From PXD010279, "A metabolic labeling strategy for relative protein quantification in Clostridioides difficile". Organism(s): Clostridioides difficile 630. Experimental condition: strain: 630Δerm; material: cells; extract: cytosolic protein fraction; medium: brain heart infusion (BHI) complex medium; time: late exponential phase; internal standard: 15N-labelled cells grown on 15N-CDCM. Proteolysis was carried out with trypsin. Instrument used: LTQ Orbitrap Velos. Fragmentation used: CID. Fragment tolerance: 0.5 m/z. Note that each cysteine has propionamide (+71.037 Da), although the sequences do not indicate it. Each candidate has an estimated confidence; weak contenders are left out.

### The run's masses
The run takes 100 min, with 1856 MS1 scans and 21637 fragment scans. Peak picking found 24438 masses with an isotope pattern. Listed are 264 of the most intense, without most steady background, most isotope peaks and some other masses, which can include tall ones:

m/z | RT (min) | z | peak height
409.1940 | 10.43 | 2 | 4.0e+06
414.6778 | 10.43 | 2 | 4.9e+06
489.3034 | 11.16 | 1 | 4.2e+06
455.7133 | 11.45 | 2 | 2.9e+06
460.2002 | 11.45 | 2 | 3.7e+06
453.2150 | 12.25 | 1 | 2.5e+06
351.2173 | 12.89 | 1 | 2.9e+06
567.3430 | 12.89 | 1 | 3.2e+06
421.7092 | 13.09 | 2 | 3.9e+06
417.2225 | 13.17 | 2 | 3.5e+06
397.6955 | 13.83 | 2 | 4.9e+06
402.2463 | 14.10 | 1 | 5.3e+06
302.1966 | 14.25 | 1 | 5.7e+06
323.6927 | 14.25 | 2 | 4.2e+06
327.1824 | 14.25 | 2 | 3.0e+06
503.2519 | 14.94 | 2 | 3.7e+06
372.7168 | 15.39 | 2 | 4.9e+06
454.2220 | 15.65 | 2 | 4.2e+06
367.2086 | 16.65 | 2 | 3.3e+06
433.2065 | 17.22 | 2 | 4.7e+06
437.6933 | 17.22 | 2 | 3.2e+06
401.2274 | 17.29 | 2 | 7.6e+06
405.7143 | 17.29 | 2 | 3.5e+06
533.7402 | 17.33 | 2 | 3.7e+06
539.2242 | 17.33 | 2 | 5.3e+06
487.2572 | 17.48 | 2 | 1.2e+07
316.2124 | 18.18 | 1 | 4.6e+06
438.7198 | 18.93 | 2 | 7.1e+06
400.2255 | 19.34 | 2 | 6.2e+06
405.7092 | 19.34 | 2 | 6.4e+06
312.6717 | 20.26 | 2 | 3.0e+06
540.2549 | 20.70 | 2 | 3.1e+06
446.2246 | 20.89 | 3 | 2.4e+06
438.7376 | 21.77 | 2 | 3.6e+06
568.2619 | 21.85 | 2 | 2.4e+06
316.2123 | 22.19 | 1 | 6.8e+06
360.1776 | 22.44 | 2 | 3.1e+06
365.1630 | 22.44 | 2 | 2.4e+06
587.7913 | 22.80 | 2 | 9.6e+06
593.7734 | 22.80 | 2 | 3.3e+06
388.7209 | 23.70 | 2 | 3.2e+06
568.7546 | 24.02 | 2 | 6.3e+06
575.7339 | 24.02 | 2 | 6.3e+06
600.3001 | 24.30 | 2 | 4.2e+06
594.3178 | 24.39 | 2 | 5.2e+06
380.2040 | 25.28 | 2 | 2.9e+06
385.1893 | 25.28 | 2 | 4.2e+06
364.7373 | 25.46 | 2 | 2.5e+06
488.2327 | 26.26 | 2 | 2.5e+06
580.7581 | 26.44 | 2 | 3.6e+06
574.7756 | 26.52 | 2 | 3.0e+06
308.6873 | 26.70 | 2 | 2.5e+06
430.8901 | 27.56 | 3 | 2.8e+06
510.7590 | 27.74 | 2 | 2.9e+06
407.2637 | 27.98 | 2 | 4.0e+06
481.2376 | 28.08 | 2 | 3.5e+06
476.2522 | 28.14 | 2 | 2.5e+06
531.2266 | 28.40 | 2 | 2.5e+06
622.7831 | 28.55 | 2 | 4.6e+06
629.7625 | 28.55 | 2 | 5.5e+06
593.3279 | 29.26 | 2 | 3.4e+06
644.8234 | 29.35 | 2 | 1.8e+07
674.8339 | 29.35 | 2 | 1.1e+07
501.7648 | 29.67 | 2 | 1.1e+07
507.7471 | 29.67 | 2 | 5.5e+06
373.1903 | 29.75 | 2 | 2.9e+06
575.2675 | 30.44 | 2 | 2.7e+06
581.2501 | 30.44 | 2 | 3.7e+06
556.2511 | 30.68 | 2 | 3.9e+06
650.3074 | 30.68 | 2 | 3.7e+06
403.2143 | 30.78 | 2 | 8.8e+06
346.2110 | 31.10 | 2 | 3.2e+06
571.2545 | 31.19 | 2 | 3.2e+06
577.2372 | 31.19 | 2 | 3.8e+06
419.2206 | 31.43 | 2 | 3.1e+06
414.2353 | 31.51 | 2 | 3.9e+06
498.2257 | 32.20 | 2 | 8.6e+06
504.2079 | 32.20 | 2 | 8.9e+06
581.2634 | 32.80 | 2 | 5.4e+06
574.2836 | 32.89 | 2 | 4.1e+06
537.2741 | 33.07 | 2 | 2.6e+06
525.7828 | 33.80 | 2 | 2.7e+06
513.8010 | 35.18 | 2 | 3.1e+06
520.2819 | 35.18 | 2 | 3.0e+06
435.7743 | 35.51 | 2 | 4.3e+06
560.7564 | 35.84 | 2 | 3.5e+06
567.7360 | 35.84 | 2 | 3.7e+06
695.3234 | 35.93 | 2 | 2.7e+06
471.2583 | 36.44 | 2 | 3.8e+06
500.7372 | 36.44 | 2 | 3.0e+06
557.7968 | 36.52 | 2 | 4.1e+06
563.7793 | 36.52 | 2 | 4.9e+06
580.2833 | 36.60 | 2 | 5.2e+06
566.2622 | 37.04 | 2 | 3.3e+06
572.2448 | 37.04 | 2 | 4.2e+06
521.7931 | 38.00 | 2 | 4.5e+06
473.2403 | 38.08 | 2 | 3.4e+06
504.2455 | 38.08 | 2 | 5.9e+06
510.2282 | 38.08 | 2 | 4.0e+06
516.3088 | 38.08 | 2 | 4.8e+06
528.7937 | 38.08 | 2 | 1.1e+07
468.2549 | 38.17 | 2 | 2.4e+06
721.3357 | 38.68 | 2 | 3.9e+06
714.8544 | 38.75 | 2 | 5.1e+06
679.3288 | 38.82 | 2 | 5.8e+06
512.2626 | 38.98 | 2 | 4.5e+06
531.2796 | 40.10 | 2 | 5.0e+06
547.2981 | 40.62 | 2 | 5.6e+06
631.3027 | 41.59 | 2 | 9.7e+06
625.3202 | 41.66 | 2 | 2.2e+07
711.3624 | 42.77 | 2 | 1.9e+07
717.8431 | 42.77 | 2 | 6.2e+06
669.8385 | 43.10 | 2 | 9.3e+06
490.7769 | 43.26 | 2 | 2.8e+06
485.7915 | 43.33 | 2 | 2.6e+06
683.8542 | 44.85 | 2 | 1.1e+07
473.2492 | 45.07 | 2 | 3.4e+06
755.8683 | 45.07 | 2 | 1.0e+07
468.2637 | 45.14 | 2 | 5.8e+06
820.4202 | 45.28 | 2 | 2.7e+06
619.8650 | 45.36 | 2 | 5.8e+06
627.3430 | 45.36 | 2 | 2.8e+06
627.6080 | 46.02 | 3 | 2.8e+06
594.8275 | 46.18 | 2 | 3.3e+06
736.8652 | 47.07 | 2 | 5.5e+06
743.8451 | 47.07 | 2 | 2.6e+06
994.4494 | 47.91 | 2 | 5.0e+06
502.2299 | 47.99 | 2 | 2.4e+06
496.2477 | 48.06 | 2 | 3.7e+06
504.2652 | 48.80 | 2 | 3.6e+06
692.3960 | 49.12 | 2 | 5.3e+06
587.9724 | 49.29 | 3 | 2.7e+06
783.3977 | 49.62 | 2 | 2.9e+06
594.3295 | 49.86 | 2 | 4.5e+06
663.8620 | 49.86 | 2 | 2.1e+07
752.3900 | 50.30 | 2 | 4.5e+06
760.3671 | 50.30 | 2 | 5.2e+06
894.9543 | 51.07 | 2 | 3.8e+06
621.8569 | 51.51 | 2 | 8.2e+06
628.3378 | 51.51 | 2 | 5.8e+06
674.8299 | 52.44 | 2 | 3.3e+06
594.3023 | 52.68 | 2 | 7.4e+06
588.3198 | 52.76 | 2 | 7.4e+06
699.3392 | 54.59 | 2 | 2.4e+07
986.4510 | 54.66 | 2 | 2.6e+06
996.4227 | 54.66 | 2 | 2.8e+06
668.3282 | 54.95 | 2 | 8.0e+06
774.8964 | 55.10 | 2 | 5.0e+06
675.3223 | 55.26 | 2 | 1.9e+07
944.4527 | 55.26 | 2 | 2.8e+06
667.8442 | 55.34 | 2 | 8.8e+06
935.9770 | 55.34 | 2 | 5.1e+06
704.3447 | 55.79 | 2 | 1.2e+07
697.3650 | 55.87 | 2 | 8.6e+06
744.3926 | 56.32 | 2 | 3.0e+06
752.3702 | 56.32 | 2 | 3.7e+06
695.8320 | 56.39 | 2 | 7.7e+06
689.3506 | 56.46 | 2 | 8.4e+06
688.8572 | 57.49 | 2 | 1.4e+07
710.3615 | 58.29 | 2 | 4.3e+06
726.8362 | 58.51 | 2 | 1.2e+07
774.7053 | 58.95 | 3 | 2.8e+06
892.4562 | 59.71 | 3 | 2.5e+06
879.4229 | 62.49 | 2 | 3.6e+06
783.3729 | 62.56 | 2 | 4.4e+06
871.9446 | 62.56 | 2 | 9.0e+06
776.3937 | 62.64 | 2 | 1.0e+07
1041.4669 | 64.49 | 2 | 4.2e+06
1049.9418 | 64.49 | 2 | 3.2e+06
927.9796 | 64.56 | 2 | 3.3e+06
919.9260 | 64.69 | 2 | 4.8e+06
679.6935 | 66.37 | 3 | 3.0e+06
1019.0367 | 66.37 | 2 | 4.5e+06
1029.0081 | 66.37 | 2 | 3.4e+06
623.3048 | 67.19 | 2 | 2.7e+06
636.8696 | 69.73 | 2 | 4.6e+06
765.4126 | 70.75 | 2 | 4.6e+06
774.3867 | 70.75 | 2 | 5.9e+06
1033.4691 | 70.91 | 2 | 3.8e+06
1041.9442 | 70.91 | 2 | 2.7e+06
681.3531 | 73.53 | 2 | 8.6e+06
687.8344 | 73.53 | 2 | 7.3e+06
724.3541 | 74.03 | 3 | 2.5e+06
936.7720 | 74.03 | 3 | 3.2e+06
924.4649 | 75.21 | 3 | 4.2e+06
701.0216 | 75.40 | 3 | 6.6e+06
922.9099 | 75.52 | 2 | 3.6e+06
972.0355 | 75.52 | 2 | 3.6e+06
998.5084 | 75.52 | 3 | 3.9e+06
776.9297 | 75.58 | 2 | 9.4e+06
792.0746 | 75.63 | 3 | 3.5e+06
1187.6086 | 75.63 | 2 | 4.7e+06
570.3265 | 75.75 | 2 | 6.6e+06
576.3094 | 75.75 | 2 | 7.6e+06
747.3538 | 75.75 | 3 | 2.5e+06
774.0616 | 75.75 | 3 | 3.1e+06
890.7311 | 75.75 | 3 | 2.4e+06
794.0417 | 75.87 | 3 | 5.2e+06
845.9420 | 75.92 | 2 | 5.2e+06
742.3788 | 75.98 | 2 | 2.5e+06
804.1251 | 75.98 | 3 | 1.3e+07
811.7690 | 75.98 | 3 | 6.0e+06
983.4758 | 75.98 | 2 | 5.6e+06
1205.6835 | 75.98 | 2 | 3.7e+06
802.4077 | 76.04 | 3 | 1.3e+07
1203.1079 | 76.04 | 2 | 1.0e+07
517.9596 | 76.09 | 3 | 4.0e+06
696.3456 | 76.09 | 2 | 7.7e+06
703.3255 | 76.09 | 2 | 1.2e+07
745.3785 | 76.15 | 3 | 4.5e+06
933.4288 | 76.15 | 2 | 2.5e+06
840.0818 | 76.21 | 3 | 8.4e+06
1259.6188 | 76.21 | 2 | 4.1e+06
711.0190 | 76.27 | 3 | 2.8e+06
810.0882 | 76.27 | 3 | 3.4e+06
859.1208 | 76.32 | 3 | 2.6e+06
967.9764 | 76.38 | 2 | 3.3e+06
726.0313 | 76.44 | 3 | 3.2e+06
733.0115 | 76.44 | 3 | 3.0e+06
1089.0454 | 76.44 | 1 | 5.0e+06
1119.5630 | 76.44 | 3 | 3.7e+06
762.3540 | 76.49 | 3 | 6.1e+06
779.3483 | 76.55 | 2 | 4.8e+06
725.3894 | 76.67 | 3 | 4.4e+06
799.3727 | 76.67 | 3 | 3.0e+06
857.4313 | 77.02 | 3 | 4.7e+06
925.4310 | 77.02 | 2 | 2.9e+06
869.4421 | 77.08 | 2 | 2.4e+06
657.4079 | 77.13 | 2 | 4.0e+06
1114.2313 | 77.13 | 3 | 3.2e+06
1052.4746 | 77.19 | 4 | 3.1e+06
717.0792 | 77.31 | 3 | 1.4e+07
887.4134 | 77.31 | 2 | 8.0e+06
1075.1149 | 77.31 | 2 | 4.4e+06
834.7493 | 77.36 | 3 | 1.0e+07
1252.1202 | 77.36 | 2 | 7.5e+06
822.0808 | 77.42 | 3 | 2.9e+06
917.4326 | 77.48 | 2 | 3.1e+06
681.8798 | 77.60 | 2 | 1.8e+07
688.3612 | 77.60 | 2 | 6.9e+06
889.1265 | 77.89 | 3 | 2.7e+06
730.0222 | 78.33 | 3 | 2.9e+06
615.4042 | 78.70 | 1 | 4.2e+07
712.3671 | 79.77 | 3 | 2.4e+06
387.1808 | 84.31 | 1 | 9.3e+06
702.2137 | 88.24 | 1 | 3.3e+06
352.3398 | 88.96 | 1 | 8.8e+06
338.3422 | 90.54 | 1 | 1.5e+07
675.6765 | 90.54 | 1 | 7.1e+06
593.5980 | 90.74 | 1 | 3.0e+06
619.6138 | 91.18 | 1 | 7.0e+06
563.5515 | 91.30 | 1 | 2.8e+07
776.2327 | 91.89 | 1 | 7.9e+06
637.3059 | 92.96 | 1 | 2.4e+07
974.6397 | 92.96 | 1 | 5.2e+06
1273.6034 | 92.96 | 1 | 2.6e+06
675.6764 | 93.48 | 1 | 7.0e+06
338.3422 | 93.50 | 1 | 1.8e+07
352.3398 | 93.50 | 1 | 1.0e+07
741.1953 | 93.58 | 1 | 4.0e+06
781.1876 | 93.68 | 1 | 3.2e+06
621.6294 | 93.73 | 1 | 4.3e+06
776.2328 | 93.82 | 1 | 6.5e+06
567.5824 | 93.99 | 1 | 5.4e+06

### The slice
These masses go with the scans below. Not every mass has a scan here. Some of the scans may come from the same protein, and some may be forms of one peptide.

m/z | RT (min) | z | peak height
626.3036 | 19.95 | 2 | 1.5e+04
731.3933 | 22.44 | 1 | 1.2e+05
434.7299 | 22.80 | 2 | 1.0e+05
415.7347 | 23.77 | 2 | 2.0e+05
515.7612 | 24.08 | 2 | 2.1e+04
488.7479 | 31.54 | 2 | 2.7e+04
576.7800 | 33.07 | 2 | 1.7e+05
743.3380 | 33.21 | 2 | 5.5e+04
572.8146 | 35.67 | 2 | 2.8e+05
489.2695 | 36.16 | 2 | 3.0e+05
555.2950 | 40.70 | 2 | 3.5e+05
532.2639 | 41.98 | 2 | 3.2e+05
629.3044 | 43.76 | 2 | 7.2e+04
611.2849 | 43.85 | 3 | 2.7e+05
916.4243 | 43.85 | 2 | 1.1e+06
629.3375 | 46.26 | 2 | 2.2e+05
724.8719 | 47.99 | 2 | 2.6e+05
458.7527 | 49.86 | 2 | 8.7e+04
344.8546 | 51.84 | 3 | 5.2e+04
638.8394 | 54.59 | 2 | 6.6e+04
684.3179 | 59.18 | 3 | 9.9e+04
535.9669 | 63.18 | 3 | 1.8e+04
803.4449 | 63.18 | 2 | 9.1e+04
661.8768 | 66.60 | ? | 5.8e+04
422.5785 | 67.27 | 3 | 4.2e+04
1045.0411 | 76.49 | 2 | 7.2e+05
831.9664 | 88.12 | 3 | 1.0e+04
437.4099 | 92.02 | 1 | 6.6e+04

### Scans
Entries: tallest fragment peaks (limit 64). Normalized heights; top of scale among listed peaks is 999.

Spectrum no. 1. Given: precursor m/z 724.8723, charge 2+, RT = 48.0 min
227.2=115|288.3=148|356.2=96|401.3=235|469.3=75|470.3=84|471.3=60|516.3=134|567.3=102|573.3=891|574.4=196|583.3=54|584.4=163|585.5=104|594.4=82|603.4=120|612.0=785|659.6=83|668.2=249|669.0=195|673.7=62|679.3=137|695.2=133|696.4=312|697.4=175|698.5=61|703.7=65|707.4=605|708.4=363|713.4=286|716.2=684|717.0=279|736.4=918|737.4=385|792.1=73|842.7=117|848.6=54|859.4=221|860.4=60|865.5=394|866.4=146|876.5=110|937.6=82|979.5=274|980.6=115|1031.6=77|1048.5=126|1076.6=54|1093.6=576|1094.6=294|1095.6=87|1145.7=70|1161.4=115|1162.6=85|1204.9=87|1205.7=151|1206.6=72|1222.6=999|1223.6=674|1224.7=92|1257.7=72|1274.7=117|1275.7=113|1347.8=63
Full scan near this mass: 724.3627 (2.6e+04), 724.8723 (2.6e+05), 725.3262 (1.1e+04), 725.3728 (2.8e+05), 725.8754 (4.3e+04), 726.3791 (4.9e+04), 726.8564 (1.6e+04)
Fragment assignments: 227.2 -> b2, 288.3 -> y2, 356.2 -> b3, 401.3 -> y3, 470.3 -> b4, 516.3 -> y4, 567.3 -> b5-NH3, 573.3 -> y5, 574.4 -> y5 M+1, 584.4 -> b5, 612.0 -> y10++, 659.6 -> y11-H2O++, 696.4 -> b6-NH3, 697.4 -> b6-NH3 M+1, 713.4 -> b6, 716.2 -> p-H2O++, 736.4 -> y6, 737.4 -> y6 M+1, 859.4 -> b7-NH3, 860.4 -> b7-NH3 M+1, 865.5 -> y7, 866.4 -> y7 M+1, 876.5 -> b7, 979.5 -> y8, 980.6 -> y8 M+1, 1031.6 -> b9-NH3, 1048.5 -> b9, 1076.6 -> y9-NH3, 1093.6 -> y9, 1094.6 -> y9 M+1, 1222.6 -> y10, 1223.6 -> y10 M+1, 1257.7 -> b11-NH3, 1274.7 -> b11, 1275.7 -> b11 M+1
Proposed peptides:
- IIENNEYGDIIR [high]
From: Uridine kinase (CD630_05570, Q189A1)

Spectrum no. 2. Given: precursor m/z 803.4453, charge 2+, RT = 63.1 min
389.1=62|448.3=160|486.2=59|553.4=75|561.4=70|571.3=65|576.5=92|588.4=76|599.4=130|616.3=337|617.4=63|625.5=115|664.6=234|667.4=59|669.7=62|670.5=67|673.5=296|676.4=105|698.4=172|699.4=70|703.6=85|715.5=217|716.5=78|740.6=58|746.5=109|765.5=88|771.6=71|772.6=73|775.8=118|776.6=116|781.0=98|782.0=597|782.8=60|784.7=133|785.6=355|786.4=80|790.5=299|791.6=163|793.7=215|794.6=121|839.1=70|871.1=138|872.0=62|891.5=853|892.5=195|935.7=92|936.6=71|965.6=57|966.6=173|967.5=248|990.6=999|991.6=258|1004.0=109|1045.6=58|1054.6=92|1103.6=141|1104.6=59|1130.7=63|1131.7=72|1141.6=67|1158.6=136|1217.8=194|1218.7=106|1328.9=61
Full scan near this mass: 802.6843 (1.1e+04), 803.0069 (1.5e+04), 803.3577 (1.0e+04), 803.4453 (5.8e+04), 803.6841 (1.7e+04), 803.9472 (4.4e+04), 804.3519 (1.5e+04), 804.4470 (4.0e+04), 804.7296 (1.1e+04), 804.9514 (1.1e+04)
Fragment assignments: 389.1 -> b3, 448.3 -> y4, 486.2 -> b4-NH3, 561.4 -> y5, 588.4 -> a5, 599.4 -> b5-NH3, 616.3 -> b5, 617.4 -> b5 M+1, 673.5 -> y12++, 676.4 -> y6, 698.4 -> b6-NH3, 699.4 -> b6-NH3 M+1, 715.5 -> b6, 716.5 -> b6 M+1, 790.5 -> y7, 791.6 -> y7 M+1, 891.5 -> y8, 892.5 -> y8 M+1, 990.6 -> y9, 991.6 -> y9 M+1, 1045.6 -> b9, 1103.6 -> y10, 1104.6 -> y10 M+1, 1130.7 -> a10, 1141.6 -> b10-NH3, 1158.6 -> b10, 1217.8 -> y11, 1218.7 -> y11 M+1
Proposed peptides:
- FIQNLVTNDISTLK [high]
From: Multifunctional fusion protein (gcvTPA, Q186L1)

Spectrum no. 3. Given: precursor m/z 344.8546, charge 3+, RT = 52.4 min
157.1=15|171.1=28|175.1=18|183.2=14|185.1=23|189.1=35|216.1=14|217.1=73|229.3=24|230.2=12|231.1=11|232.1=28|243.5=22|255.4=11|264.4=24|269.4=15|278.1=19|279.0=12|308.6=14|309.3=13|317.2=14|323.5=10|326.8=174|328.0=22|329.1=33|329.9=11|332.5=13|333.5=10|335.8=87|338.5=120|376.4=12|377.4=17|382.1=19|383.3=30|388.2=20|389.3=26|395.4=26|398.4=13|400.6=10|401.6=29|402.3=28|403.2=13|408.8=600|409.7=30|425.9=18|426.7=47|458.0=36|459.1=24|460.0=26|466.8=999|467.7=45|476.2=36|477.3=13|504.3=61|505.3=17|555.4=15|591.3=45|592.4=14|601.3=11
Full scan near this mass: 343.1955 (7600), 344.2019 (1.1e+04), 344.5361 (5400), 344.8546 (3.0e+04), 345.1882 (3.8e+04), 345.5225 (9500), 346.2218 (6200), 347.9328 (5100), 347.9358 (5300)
Fragment assignments: 232.1 -> y2, 466.8 -> y8++
Proposed peptides:
- VNIVEVM[Oxidation]GR [very low]
From: ATP-dependent 6-phosphofructokinase (pfkA, Q180P4), if the peptide is right

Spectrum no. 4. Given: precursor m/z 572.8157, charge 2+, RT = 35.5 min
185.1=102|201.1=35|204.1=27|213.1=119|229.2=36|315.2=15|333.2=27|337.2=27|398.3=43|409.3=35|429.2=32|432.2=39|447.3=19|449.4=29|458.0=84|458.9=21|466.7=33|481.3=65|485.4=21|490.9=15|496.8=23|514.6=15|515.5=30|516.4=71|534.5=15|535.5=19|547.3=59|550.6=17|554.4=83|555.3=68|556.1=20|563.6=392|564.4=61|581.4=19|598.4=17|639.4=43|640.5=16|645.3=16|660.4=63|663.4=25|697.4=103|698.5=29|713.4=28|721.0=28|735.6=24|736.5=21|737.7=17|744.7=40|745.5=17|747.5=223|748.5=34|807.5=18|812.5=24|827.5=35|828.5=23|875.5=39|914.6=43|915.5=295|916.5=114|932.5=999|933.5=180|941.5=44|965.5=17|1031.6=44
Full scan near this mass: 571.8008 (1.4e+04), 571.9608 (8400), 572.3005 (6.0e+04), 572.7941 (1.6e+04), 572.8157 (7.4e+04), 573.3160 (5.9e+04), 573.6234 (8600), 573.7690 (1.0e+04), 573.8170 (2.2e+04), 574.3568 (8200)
Fragment assignments: 185.1 -> a2, 204.1 -> y2, 213.1 -> b2, 333.2 -> y3, 398.3 -> b4, 432.2 -> y4, 458.0 -> y9-H2O++, 485.4 -> b5, 516.4 -> y10++, 547.3 -> y5, 563.6 -> p-H2O++, 581.4 -> b6-NH3, 598.4 -> b6, 660.4 -> y6, 713.4 -> b7, 747.5 -> y7, 748.5 -> y7 M+1, 812.5 -> b8, 875.5 -> y8, 914.6 -> y9-H2O, 915.5 -> y9-NH3, 916.5 -> y9-NH3 M+1, 932.5 -> y9, 933.5 -> y9 M+1, 941.5 -> b9, 1031.6 -> y10
Proposed peptides:
- IVGQSLDVEGK [high]
From: Multifunctional fusion protein (gcvTPA, Q186L1)

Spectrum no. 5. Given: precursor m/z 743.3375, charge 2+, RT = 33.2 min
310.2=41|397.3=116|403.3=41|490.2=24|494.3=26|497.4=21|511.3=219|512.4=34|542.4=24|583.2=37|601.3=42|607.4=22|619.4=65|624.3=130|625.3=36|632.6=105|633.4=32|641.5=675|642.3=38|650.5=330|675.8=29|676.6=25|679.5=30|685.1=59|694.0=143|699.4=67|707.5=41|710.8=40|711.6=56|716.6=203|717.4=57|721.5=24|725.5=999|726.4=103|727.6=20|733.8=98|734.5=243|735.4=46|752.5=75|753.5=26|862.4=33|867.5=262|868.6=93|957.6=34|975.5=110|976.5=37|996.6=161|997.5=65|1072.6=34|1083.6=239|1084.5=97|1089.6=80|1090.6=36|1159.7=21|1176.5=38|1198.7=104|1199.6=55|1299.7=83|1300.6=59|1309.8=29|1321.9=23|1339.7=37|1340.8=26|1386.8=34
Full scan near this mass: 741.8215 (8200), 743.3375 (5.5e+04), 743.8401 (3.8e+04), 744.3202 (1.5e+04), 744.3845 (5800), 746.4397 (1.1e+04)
Fragment assignments: 310.2 -> y2, 397.3 -> y3, 403.3 -> b4, 490.2 -> b5, 494.3 -> y4-NH3, 511.3 -> y4, 512.4 -> y4 M+1, 542.4 -> y9++, 601.3 -> b6-H2O, 607.4 -> y5-NH3, 619.4 -> b6, 624.3 -> y5, 625.3 -> y5 M+1, 641.5 -> y11-H2O++, 650.5 -> y11++, 694.0 -> y12++, 734.5 -> p-H2O++, 752.5 -> y6, 753.5 -> y6 M+1, 862.4 -> b8, 867.5 -> y7, 868.6 -> y7 M+1, 957.6 -> b9-H2O, 975.5 -> b9, 976.5 -> b9 M+1, 996.6 -> y8, 997.5 -> y8 M+1, 1072.6 -> b10-NH3, 1083.6 -> y9, 1084.5 -> y9 M+1, 1089.6 -> b10, 1090.6 -> b10 M+1, 1159.7 -> b11-NH3, 1176.5 -> b11, 1198.7 -> y10, 1199.6 -> y10 M+1, 1299.7 -> y11, 1300.6 -> y11 M+1, 1339.7 -> b12, 1340.8 -> b12 M+1, 1386.8 -> y12
Proposed peptides:
- VSTDSEDQLNSYK [high]
From: Recombinase Tn916-like, CTn7-Orf1 (CD630_33700, Q180L7)

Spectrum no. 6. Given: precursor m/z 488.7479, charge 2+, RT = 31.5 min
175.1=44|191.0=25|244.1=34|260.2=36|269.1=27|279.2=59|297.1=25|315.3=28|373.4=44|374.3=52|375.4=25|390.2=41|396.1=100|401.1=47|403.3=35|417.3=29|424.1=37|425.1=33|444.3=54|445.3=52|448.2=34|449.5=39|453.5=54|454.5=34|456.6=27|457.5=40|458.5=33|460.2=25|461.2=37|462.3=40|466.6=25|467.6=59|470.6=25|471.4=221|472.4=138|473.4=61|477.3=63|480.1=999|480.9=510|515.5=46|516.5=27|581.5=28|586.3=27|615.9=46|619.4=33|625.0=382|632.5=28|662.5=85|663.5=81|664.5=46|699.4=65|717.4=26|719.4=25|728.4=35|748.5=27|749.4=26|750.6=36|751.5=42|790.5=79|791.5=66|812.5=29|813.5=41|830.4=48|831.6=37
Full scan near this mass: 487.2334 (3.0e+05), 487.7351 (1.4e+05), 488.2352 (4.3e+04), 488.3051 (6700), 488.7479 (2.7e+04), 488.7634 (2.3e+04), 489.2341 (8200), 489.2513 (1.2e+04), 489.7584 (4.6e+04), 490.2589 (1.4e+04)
Fragment assignments: no ion series assigned
Proposed peptides: unassigned

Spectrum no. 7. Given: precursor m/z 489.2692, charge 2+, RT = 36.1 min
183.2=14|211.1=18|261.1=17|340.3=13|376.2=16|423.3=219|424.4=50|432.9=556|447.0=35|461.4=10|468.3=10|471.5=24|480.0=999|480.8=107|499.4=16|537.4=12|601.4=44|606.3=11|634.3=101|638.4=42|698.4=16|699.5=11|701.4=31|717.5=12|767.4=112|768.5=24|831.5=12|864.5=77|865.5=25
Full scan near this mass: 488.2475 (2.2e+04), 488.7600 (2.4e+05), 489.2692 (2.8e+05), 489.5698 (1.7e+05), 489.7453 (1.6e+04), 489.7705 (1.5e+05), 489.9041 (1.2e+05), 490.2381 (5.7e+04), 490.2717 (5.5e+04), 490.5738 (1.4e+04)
Fragment assignments: 183.2 -> a2, 340.3 -> b3, 423.3 -> b4-H2O, 424.4 -> b4-H2O M+1, 432.9 -> y7++, 480.0 -> p-H2O++, 638.4 -> y5, 717.5 -> b6, 767.4 -> y6, 768.5 -> y6 M+1, 831.5 -> b7, 864.5 -> y7, 865.5 -> y7 M+1
Proposed peptides:
- LPETYLNK [high]
From: Trehalose-6-phosphate hydrolase (treA, Q184S7)

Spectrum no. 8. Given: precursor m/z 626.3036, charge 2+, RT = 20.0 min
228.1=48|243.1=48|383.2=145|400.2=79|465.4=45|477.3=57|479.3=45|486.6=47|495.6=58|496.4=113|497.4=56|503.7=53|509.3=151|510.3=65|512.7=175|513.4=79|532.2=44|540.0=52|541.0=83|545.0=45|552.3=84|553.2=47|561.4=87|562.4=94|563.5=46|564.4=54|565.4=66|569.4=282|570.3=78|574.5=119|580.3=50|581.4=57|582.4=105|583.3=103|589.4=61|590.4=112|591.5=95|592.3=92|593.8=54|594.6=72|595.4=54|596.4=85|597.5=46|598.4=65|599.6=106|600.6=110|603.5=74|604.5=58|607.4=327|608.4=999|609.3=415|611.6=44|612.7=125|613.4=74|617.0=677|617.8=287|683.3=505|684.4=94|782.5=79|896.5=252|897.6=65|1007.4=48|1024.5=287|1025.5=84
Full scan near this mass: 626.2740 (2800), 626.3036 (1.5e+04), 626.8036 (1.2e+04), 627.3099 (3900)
Fragment assignments: 228.1 -> b2, 509.3 -> y4, 510.3 -> y4 M+1, 512.7 -> y9++, 552.3 -> b5-NH3, 569.4 -> b5, 570.3 -> b5 M+1, 596.4 -> y5, 617.0 -> p-H2O++, 683.3 -> y6, 684.4 -> y6 M+1, 782.5 -> y7, 896.5 -> y8, 897.6 -> y8 M+1, 1007.4 -> y9-NH3, 1024.5 -> y9, 1025.5 -> y9 M+1
Proposed peptides:
- NIQNVSSCTSK [high]
From: Transcription antiterminator, PTS operon regulator (CD630_30160, Q184K6)

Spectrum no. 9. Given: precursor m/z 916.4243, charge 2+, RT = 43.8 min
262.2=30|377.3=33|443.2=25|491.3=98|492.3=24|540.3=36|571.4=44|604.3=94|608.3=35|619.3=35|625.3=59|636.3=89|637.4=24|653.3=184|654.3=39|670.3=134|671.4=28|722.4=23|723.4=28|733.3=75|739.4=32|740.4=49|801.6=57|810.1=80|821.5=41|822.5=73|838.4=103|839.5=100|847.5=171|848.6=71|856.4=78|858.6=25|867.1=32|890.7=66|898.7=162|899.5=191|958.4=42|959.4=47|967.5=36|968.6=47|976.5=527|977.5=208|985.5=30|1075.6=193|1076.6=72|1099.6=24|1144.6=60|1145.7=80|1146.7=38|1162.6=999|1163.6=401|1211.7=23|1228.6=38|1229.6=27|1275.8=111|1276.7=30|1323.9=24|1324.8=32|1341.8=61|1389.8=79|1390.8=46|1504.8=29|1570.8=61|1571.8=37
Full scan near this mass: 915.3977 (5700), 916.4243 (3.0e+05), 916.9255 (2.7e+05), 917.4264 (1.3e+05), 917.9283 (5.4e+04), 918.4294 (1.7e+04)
Fragment assignments: 262.2 -> y2, 377.3 -> y3, 443.2 -> b4, 491.3 -> y4, 492.3 -> y4 M+1, 540.3 -> b5-NH3, 604.3 -> y5, 653.3 -> b6-NH3, 654.3 -> b6-NH3 M+1, 670.3 -> b6, 671.4 -> b6 M+1, 733.3 -> y6, 739.4 -> b7-H2O, 740.4 -> b7-NH3, 810.1 -> y14++, 838.4 -> b8-H2O, 847.5 -> y7, 848.6 -> y7 M+1, 856.4 -> b8, 958.4 -> y8-H2O, 959.4 -> y8-NH3, 967.5 -> b9-H2O, 968.6 -> b9-NH3, 976.5 -> y8, 977.5 -> y8 M+1, 985.5 -> b9, 1075.6 -> y9, 1076.6 -> y9 M+1, 1099.6 -> b10, 1144.6 -> y10-H2O, 1162.6 -> y10, 1163.6 -> y10 M+1, 1228.6 -> b11, 1229.6 -> b11 M+1, 1275.8 -> y11, 1276.7 -> y11 M+1, 1341.8 -> b12, 1389.8 -> y12, 1390.8 -> y12 M+1, 1504.8 -> y13, 1570.8 -> b14, 1571.8 -> b14 M+1
Proposed peptides:
- VNNDNISVENELNDSR [high]
From: Trehalose-6-phosphate hydrolase (treA, Q184S7)

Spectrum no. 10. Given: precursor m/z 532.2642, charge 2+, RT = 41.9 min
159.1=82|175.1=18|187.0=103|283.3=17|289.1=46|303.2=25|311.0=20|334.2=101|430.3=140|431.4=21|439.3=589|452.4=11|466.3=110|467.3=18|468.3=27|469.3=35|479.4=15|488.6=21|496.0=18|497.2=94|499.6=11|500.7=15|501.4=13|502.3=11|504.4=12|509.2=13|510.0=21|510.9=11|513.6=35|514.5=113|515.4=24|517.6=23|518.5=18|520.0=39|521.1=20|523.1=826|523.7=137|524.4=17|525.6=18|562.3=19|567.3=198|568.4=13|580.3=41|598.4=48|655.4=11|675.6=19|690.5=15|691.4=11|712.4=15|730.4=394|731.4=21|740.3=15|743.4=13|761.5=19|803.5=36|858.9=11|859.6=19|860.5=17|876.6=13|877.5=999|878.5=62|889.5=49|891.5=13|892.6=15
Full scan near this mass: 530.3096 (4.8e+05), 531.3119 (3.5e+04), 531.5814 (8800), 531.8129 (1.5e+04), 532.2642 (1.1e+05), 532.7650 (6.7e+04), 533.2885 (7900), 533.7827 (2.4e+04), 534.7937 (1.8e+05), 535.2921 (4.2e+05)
Fragment assignments: 159.1 -> a2, 187.0 -> b2, 303.2 -> y2, 334.2 -> b3, 430.3 -> y6-H2O++, 439.3 -> y6++, 466.3 -> y3, 467.3 -> y3 M+1, 469.3 -> a4, 497.2 -> b4, 523.1 -> p-H2O++, 567.3 -> y4, 568.4 -> y4 M+1, 580.3 -> b5-H2O, 598.4 -> b5, 730.4 -> y5, 731.4 -> y5 M+1, 877.5 -> y6, 878.5 -> y6 M+1, 889.5 -> b7
Proposed peptides:
- SVFYTYQR [high]
From: Trehalose-6-phosphate hydrolase (treA, Q184S7)

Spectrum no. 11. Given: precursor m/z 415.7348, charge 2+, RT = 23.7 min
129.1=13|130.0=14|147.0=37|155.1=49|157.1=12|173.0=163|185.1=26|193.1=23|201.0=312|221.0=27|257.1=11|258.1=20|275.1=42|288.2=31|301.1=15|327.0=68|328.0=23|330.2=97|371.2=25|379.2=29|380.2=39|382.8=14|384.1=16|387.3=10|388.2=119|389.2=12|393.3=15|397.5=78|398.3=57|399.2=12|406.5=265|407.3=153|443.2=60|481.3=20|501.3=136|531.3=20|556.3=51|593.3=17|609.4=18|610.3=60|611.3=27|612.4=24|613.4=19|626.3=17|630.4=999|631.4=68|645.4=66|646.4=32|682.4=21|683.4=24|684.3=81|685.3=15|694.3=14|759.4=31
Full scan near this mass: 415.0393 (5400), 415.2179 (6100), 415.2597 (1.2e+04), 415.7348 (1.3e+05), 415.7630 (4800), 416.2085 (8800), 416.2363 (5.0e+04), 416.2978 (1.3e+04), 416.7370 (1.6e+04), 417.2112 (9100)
Fragment assignments: 147.0 -> y1, 173.0 -> a2, 201.0 -> b2, 258.1 -> y2-NH3, 275.1 -> y2, 330.2 -> b3, 380.2 -> y6++, 388.2 -> y3, 389.2 -> y3 M+1, 406.5 -> p-H2O++, 443.2 -> b4, 501.3 -> y4, 556.3 -> b5, 630.4 -> y5, 631.4 -> y5 M+1, 684.3 -> b6, 685.3 -> b6 M+1, 759.4 -> y6
Proposed peptides:
- AEEILQK [high]
From: Multifunctional fusion protein (gcvTPA, Q186L1)

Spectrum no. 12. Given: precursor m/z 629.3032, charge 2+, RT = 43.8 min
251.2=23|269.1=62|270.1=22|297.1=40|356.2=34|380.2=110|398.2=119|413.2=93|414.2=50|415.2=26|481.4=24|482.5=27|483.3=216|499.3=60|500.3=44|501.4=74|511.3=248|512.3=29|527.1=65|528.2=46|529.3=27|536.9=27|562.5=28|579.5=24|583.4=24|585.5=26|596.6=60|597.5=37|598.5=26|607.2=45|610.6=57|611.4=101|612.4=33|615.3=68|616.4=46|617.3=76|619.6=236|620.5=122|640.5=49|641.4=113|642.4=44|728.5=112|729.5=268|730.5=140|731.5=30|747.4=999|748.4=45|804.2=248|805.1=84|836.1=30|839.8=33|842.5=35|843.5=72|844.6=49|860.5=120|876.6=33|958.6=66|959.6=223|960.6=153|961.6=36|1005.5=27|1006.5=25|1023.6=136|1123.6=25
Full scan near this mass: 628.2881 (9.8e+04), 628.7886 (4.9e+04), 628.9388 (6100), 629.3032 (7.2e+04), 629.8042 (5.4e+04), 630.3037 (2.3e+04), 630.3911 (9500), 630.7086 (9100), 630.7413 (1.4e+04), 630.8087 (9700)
Fragment assignments: 380.2 -> b3-H2O, 398.2 -> b3, 483.3 -> a4, 511.3 -> b4, 729.5 -> y7-H2O, 730.5 -> y7-H2O M+1, 747.4 -> y7, 748.4 -> y7 M+1, 842.5 -> y8-H2O, 843.5 -> y8-NH3, 844.6 -> y8-NH3 M+1, 860.5 -> y8, 1005.5 -> y9-H2O, 1023.6 -> y9
Proposed peptides:
- FSYIPATSEDK [fairly high]
From: Multifunctional fusion protein (gcvTPA, Q186L1)

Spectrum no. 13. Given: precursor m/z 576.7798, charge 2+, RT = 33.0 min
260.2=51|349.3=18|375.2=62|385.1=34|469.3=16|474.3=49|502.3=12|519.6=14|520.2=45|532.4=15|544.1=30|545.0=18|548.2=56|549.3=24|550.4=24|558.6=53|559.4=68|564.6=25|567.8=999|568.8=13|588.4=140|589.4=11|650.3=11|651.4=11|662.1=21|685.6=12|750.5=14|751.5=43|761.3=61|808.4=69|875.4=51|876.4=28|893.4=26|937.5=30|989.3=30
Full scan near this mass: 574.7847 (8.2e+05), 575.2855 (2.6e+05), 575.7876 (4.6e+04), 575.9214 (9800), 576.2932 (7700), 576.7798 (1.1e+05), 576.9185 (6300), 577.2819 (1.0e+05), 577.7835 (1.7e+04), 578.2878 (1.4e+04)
Fragment assignments: 260.2 -> y2, 375.2 -> y3, 385.1 -> b4-NH3, 474.3 -> y4, 548.2 -> b5-NH3, 549.3 -> b5-NH3 M+1, 567.8 -> p-H2O++, 588.4 -> y5, 589.4 -> y5 M+1, 751.5 -> y6, 761.3 -> b7-NH3, 808.4 -> y7, 875.4 -> b8-H2O, 893.4 -> b8, 937.5 -> y8
Proposed peptides:
- QSEGYNVDIK [high]
From: Multifunctional fusion protein (gcvTPA, Q186L1)

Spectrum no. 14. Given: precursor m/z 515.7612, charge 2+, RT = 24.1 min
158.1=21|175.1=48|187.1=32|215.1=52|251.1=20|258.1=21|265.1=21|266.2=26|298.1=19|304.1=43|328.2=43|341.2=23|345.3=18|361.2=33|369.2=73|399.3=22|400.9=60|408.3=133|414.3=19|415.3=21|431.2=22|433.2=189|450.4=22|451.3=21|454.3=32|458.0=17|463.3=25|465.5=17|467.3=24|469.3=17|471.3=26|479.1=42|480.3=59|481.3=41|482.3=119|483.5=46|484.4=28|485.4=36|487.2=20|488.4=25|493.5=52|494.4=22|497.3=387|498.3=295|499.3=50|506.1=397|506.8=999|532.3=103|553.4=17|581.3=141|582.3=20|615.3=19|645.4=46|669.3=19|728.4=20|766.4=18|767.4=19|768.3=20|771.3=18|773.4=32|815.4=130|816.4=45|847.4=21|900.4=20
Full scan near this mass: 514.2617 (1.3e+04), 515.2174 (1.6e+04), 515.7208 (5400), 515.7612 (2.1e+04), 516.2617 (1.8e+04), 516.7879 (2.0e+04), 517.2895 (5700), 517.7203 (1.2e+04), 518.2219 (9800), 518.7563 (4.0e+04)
Fragment assignments: 158.1 -> y1-NH3, 175.1 -> y1, 258.1 -> b2, 304.1 -> y2, 369.2 -> b3-NH3, 415.3 -> y3-H2O, 433.2 -> y3, 471.3 -> a4, 482.3 -> b4-NH3, 483.5 -> b4-NH3 M+1, 499.3 -> b4, 506.8 -> p-H2O++, 532.3 -> y4, 581.3 -> b5-NH3, 582.3 -> b5-NH3 M+1, 645.4 -> y5, 773.4 -> y6
Proposed peptides:
- QEQLVEER [high]
From: Recombinase Tn916-like, CTn7-Orf1 (CD630_33700, Q180L7)

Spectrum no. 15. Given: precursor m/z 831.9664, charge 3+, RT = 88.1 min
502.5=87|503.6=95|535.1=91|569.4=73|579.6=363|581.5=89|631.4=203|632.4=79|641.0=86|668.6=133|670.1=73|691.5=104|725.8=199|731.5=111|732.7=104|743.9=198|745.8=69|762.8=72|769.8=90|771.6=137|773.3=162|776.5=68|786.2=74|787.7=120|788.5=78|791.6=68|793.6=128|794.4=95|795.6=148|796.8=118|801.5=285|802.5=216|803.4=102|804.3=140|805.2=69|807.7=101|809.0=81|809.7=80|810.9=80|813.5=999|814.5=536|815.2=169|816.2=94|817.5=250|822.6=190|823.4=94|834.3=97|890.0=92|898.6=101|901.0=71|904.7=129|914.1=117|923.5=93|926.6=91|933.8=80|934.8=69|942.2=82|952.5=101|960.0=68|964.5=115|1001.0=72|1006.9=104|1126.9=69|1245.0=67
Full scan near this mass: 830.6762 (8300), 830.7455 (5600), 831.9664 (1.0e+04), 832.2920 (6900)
Fragment assignments: no ion series assigned
Proposed peptides: no reliable match

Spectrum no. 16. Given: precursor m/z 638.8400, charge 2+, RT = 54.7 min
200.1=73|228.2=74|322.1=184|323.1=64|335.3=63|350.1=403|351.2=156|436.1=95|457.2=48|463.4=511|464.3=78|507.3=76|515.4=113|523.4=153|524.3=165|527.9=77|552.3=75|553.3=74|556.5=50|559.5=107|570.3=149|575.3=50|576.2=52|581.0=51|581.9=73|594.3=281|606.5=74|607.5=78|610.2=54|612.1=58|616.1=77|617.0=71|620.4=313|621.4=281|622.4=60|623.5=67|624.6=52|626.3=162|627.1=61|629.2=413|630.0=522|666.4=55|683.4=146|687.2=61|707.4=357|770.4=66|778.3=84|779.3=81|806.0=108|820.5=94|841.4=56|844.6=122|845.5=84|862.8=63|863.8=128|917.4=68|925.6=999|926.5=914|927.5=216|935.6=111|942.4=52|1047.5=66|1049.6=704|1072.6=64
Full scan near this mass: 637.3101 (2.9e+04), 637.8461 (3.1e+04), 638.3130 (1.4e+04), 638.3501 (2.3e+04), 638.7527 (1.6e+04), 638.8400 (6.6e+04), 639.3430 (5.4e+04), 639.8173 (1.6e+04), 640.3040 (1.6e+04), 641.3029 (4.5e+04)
Fragment assignments: 228.2 -> b2, 335.3 -> y3, 436.1 -> y4, 457.2 -> b4, 507.3 -> y5, 552.3 -> b5-H2O, 570.3 -> b5, 581.9 -> y11++, 594.3 -> y6, 630.0 -> p-H2O++, 666.4 -> b6-NH3, 683.4 -> b6, 707.4 -> y7, 770.4 -> b7, 820.5 -> y8, 841.4 -> b8, 917.4 -> y9-H2O, 935.6 -> y9, 942.4 -> b9, 1049.6 -> y10
Proposed peptides:
- NINDILSATSTK [high]
From: Transcription antiterminator, PTS operon regulator (CD630_30160, Q184K6)

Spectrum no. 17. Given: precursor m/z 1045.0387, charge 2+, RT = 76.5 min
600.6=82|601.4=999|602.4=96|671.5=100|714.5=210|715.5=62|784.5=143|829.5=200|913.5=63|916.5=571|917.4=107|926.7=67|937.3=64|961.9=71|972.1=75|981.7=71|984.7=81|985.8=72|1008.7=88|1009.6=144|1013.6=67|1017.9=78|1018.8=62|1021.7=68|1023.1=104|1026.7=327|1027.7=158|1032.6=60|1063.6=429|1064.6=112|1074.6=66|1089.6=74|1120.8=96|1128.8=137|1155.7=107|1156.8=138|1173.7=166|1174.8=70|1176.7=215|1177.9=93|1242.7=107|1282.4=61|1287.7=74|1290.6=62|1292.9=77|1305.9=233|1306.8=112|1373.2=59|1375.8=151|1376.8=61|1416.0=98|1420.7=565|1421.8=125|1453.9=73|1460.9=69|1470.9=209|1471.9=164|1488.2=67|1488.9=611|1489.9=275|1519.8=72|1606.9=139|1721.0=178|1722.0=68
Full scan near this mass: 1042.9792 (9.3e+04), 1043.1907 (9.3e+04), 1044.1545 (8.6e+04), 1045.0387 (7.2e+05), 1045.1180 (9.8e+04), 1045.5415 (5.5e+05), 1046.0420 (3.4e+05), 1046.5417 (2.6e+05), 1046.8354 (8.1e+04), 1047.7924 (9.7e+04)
Fragment assignments: 601.4 -> y5, 602.4 -> y5 M+1, 714.5 -> y6, 715.5 -> y6 M+1, 784.5 -> b8, 829.5 -> y7, 913.5 -> b9, 916.5 -> y8, 917.4 -> y8 M+1, 1008.7 -> b10-H2O, 1009.6 -> b10-NH3, 1026.7 -> b10, 1027.7 -> b10 M+1, 1063.6 -> y9, 1064.6 -> y9 M+1, 1155.7 -> b11-H2O, 1156.8 -> b11-NH3, 1173.7 -> b11, 1174.8 -> b11 M+1, 1176.7 -> y10, 1177.9 -> y10 M+1, 1242.7 -> b12-H2O, 1287.7 -> y11-H2O, 1375.8 -> b13, 1376.8 -> b13 M+1, 1420.7 -> y12, 1421.8 -> y12 M+1, 1460.9 -> a14, 1470.9 -> b14-H2O, 1471.9 -> b14-H2O M+1, 1488.9 -> b14, 1489.9 -> b14 M+1, 1519.8 -> y13, 1606.9 -> y14, 1721.0 -> y15, 1722.0 -> y15 M+1
Proposed peptides:
- VVGLNSVDELFSDIPEEVK [high]
From: Multifunctional fusion protein (gcvTPA, Q186L1)

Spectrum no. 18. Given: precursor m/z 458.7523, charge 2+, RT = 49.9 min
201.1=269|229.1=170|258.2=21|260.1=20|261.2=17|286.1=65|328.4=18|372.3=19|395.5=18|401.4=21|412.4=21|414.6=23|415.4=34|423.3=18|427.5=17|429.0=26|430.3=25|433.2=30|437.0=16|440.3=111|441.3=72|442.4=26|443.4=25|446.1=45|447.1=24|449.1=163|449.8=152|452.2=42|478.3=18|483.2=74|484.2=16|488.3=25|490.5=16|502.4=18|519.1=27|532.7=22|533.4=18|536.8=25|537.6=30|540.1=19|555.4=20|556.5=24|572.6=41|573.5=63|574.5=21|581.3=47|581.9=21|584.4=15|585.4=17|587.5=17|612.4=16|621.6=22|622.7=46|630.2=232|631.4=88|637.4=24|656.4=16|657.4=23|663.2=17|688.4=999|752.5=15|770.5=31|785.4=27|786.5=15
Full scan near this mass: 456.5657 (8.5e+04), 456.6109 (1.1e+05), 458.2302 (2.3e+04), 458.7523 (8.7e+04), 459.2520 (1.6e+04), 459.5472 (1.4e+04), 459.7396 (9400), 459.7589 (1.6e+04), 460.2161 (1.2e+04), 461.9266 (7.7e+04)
Fragment assignments: 201.1 -> a2, 229.1 -> b2, 258.2 -> a3, 286.1 -> b3, 449.8 -> p-H2O++, 631.4 -> y5, 657.4 -> b6, 688.4 -> y6, 770.5 -> b7
Proposed peptides:
- DIGEEILK [high]
From: DNA-directed DNA polymerase (dnaX, Q18C99)

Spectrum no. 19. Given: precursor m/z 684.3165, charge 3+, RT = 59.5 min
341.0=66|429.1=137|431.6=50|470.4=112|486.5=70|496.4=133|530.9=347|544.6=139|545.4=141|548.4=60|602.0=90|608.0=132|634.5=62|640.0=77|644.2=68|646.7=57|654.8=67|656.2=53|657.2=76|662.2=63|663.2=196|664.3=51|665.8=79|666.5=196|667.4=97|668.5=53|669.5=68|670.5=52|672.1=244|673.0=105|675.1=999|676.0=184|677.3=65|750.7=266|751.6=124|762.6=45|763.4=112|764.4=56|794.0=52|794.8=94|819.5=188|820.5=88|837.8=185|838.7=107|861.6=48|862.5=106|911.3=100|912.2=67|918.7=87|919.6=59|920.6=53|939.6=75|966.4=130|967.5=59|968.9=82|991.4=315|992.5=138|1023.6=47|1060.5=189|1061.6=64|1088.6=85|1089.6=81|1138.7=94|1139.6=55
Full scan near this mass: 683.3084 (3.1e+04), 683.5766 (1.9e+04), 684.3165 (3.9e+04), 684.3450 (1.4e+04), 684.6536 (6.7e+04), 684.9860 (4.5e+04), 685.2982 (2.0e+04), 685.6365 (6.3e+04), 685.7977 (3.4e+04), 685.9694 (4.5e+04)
Fragment assignments: no ion series assigned
Proposed peptides: none found

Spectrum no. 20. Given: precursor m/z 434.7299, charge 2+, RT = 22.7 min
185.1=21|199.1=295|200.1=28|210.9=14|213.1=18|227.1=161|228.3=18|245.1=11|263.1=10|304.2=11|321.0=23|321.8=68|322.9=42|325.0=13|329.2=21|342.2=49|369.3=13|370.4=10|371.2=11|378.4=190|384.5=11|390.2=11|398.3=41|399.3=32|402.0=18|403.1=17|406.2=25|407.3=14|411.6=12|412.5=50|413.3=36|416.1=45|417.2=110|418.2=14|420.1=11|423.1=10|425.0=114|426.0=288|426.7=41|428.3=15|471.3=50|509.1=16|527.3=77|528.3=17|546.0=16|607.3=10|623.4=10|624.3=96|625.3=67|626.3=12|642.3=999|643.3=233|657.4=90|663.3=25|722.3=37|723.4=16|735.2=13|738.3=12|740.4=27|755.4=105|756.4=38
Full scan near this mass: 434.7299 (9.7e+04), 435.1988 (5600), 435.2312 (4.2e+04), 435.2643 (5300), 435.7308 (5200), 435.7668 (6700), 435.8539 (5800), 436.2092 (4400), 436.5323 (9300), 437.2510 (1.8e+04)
Fragment assignments: 199.1 -> a2, 227.1 -> b2, 321.8 -> y5++, 342.2 -> b3, 378.4 -> y6++, 398.3 -> y3, 426.0 -> p-H2O++, 471.3 -> b4, 527.3 -> y4, 528.3 -> y4 M+1, 624.3 -> y5-H2O, 642.3 -> y5, 643.3 -> y5 M+1, 722.3 -> b6, 723.4 -> b6 M+1, 755.4 -> y6, 756.4 -> y6 M+1
Proposed peptides:
- LLDENHK [high]
From: Trehalose-6-phosphate hydrolase (treA, Q184S7)

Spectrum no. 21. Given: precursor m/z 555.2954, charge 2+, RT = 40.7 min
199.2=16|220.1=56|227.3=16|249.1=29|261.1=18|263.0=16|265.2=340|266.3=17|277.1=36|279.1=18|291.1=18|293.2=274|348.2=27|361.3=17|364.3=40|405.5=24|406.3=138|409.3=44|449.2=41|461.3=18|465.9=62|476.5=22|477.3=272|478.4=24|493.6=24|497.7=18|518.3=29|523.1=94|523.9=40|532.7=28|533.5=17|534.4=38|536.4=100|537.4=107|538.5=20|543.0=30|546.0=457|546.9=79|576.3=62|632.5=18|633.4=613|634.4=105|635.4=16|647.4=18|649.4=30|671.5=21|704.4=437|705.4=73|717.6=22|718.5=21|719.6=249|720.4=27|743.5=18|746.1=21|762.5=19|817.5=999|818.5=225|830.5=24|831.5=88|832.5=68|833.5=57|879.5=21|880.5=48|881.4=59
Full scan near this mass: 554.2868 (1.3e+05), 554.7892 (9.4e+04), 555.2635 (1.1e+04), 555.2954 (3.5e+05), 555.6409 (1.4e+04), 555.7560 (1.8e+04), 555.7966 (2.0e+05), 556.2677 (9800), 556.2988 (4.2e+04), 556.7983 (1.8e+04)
Fragment assignments: 265.2 -> a2, 293.2 -> b2, 348.2 -> y3, 406.3 -> b3, 546.0 -> p-H2O++, 704.4 -> y6, 705.4 -> y6 M+1, 817.5 -> y7, 818.5 -> y7 M+1, 831.5 -> b7-H2O
Proposed peptides:
- EYILKDSNK [low]
From: Uncharacterized protein (LBOJFJBN_00055, A0A2U9ADB9), if the peptide is right

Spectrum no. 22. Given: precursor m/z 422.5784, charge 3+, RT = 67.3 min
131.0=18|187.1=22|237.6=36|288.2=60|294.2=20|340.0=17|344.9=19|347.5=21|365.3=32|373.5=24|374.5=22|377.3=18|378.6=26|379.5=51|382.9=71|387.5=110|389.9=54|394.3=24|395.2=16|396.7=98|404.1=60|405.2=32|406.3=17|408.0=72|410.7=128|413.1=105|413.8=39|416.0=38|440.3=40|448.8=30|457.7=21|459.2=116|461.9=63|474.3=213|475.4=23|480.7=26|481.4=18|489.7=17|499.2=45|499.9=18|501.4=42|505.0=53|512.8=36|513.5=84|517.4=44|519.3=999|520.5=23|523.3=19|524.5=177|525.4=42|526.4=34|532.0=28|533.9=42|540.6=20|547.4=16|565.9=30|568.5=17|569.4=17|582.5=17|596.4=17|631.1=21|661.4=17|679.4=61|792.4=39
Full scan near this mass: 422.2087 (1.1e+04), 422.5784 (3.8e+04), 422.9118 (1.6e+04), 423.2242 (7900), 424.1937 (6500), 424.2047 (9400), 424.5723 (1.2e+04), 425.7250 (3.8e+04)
Fragment assignments: 187.1 -> a2, 288.2 -> y2, 294.2 -> y5++, 387.5 -> y3 or b7-H2O++, 396.7 -> b7++, 440.3 -> b8++, 474.3 -> y4, 475.4 -> y4 M+1, 679.4 -> b6, 792.4 -> b7
Proposed peptides:
- TIHPETLSVLR [high]
From: Multifunctional fusion protein (gcvTPA, Q186L1)

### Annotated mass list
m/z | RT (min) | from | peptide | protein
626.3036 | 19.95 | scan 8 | NIQNVSSCTSK | Transcription antiterminator, PTS operon regulator (Q184K6)
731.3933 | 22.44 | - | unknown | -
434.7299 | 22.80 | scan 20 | LLDENHK | treA
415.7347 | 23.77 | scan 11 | AEEILQK | gcvTPA
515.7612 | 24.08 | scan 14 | QEQLVEER | Recombinase Tn916-like, CTn7-Orf1 (Q180L7)
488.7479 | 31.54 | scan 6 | unknown | -
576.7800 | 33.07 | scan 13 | QSEGYNVDIK | gcvTPA
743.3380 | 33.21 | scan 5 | VSTDSEDQLNSYK | Recombinase Tn916-like, CTn7-Orf1 (Q180L7)
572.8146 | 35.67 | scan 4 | IVGQSLDVEGK | gcvTPA
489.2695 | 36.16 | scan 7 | LPETYLNK | treA
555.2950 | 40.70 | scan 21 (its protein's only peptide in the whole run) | EYILKDSNK (only a guess) | Uncharacterized protein (A0A2U9ADB9), if the peptide is right (rests on one peptide)
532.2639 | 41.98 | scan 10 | SVFYTYQR | treA
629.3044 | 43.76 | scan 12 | FSYIPATSEDK | gcvTPA
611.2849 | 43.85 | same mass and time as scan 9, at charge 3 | VNNDNISVENELNDSR | treA
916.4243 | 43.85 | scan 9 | VNNDNISVENELNDSR | treA
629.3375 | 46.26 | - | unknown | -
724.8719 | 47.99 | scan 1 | IIENNEYGDIIR | Uridine kinase (Q189A1)
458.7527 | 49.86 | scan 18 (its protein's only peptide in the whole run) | DIGEEILK | dnaX (rests on one peptide)
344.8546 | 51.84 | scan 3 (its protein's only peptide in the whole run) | VNIVEVM[Oxidation]GR (only a guess) | pfkA, if the peptide is right (rests on one peptide)
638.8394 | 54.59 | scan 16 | NINDILSATSTK | Transcription antiterminator, PTS operon regulator (Q184K6)
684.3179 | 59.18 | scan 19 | unknown | -
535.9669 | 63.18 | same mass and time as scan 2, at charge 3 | FIQNLVTNDISTLK | gcvTPA
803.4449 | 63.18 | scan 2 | FIQNLVTNDISTLK | gcvTPA
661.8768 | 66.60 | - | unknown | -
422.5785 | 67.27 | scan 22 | TIHPETLSVLR | gcvTPA
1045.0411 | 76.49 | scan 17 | VVGLNSVDELFSDIPEEVK | gcvTPA
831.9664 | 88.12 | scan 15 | unknown | -
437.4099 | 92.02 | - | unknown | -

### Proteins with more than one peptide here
- Scans 2, 4, 11, 12, 13, 17 and 22: 7 peptides of Multifunctional fusion protein (gcvTPA, Q186L1). These scans cover residues 67-80, 129-138, 154-160, 378-388, 394-412, 538-548 and 672-682 of its 824 residues.
- Scans 5 and 14: 2 peptides of Recombinase Tn916-like, CTn7-Orf1 (CD630_33700, Q180L7). These scans cover residues 33-45 and 461-468 of its 586 residues.
- Scans 7, 9, 10 and 20: 4 peptides of Trehalose-6-phosphate hydrolase (treA, Q184S7). These scans cover residues 440-463, 481-487 and 516-523 of its 555 residues.
- Scans 8 and 16: 2 peptides of Transcription antiterminator, PTS operon regulator (CD630_30160, Q184K6). These scans cover residues 499-509 and 634-645 of its 656 residues.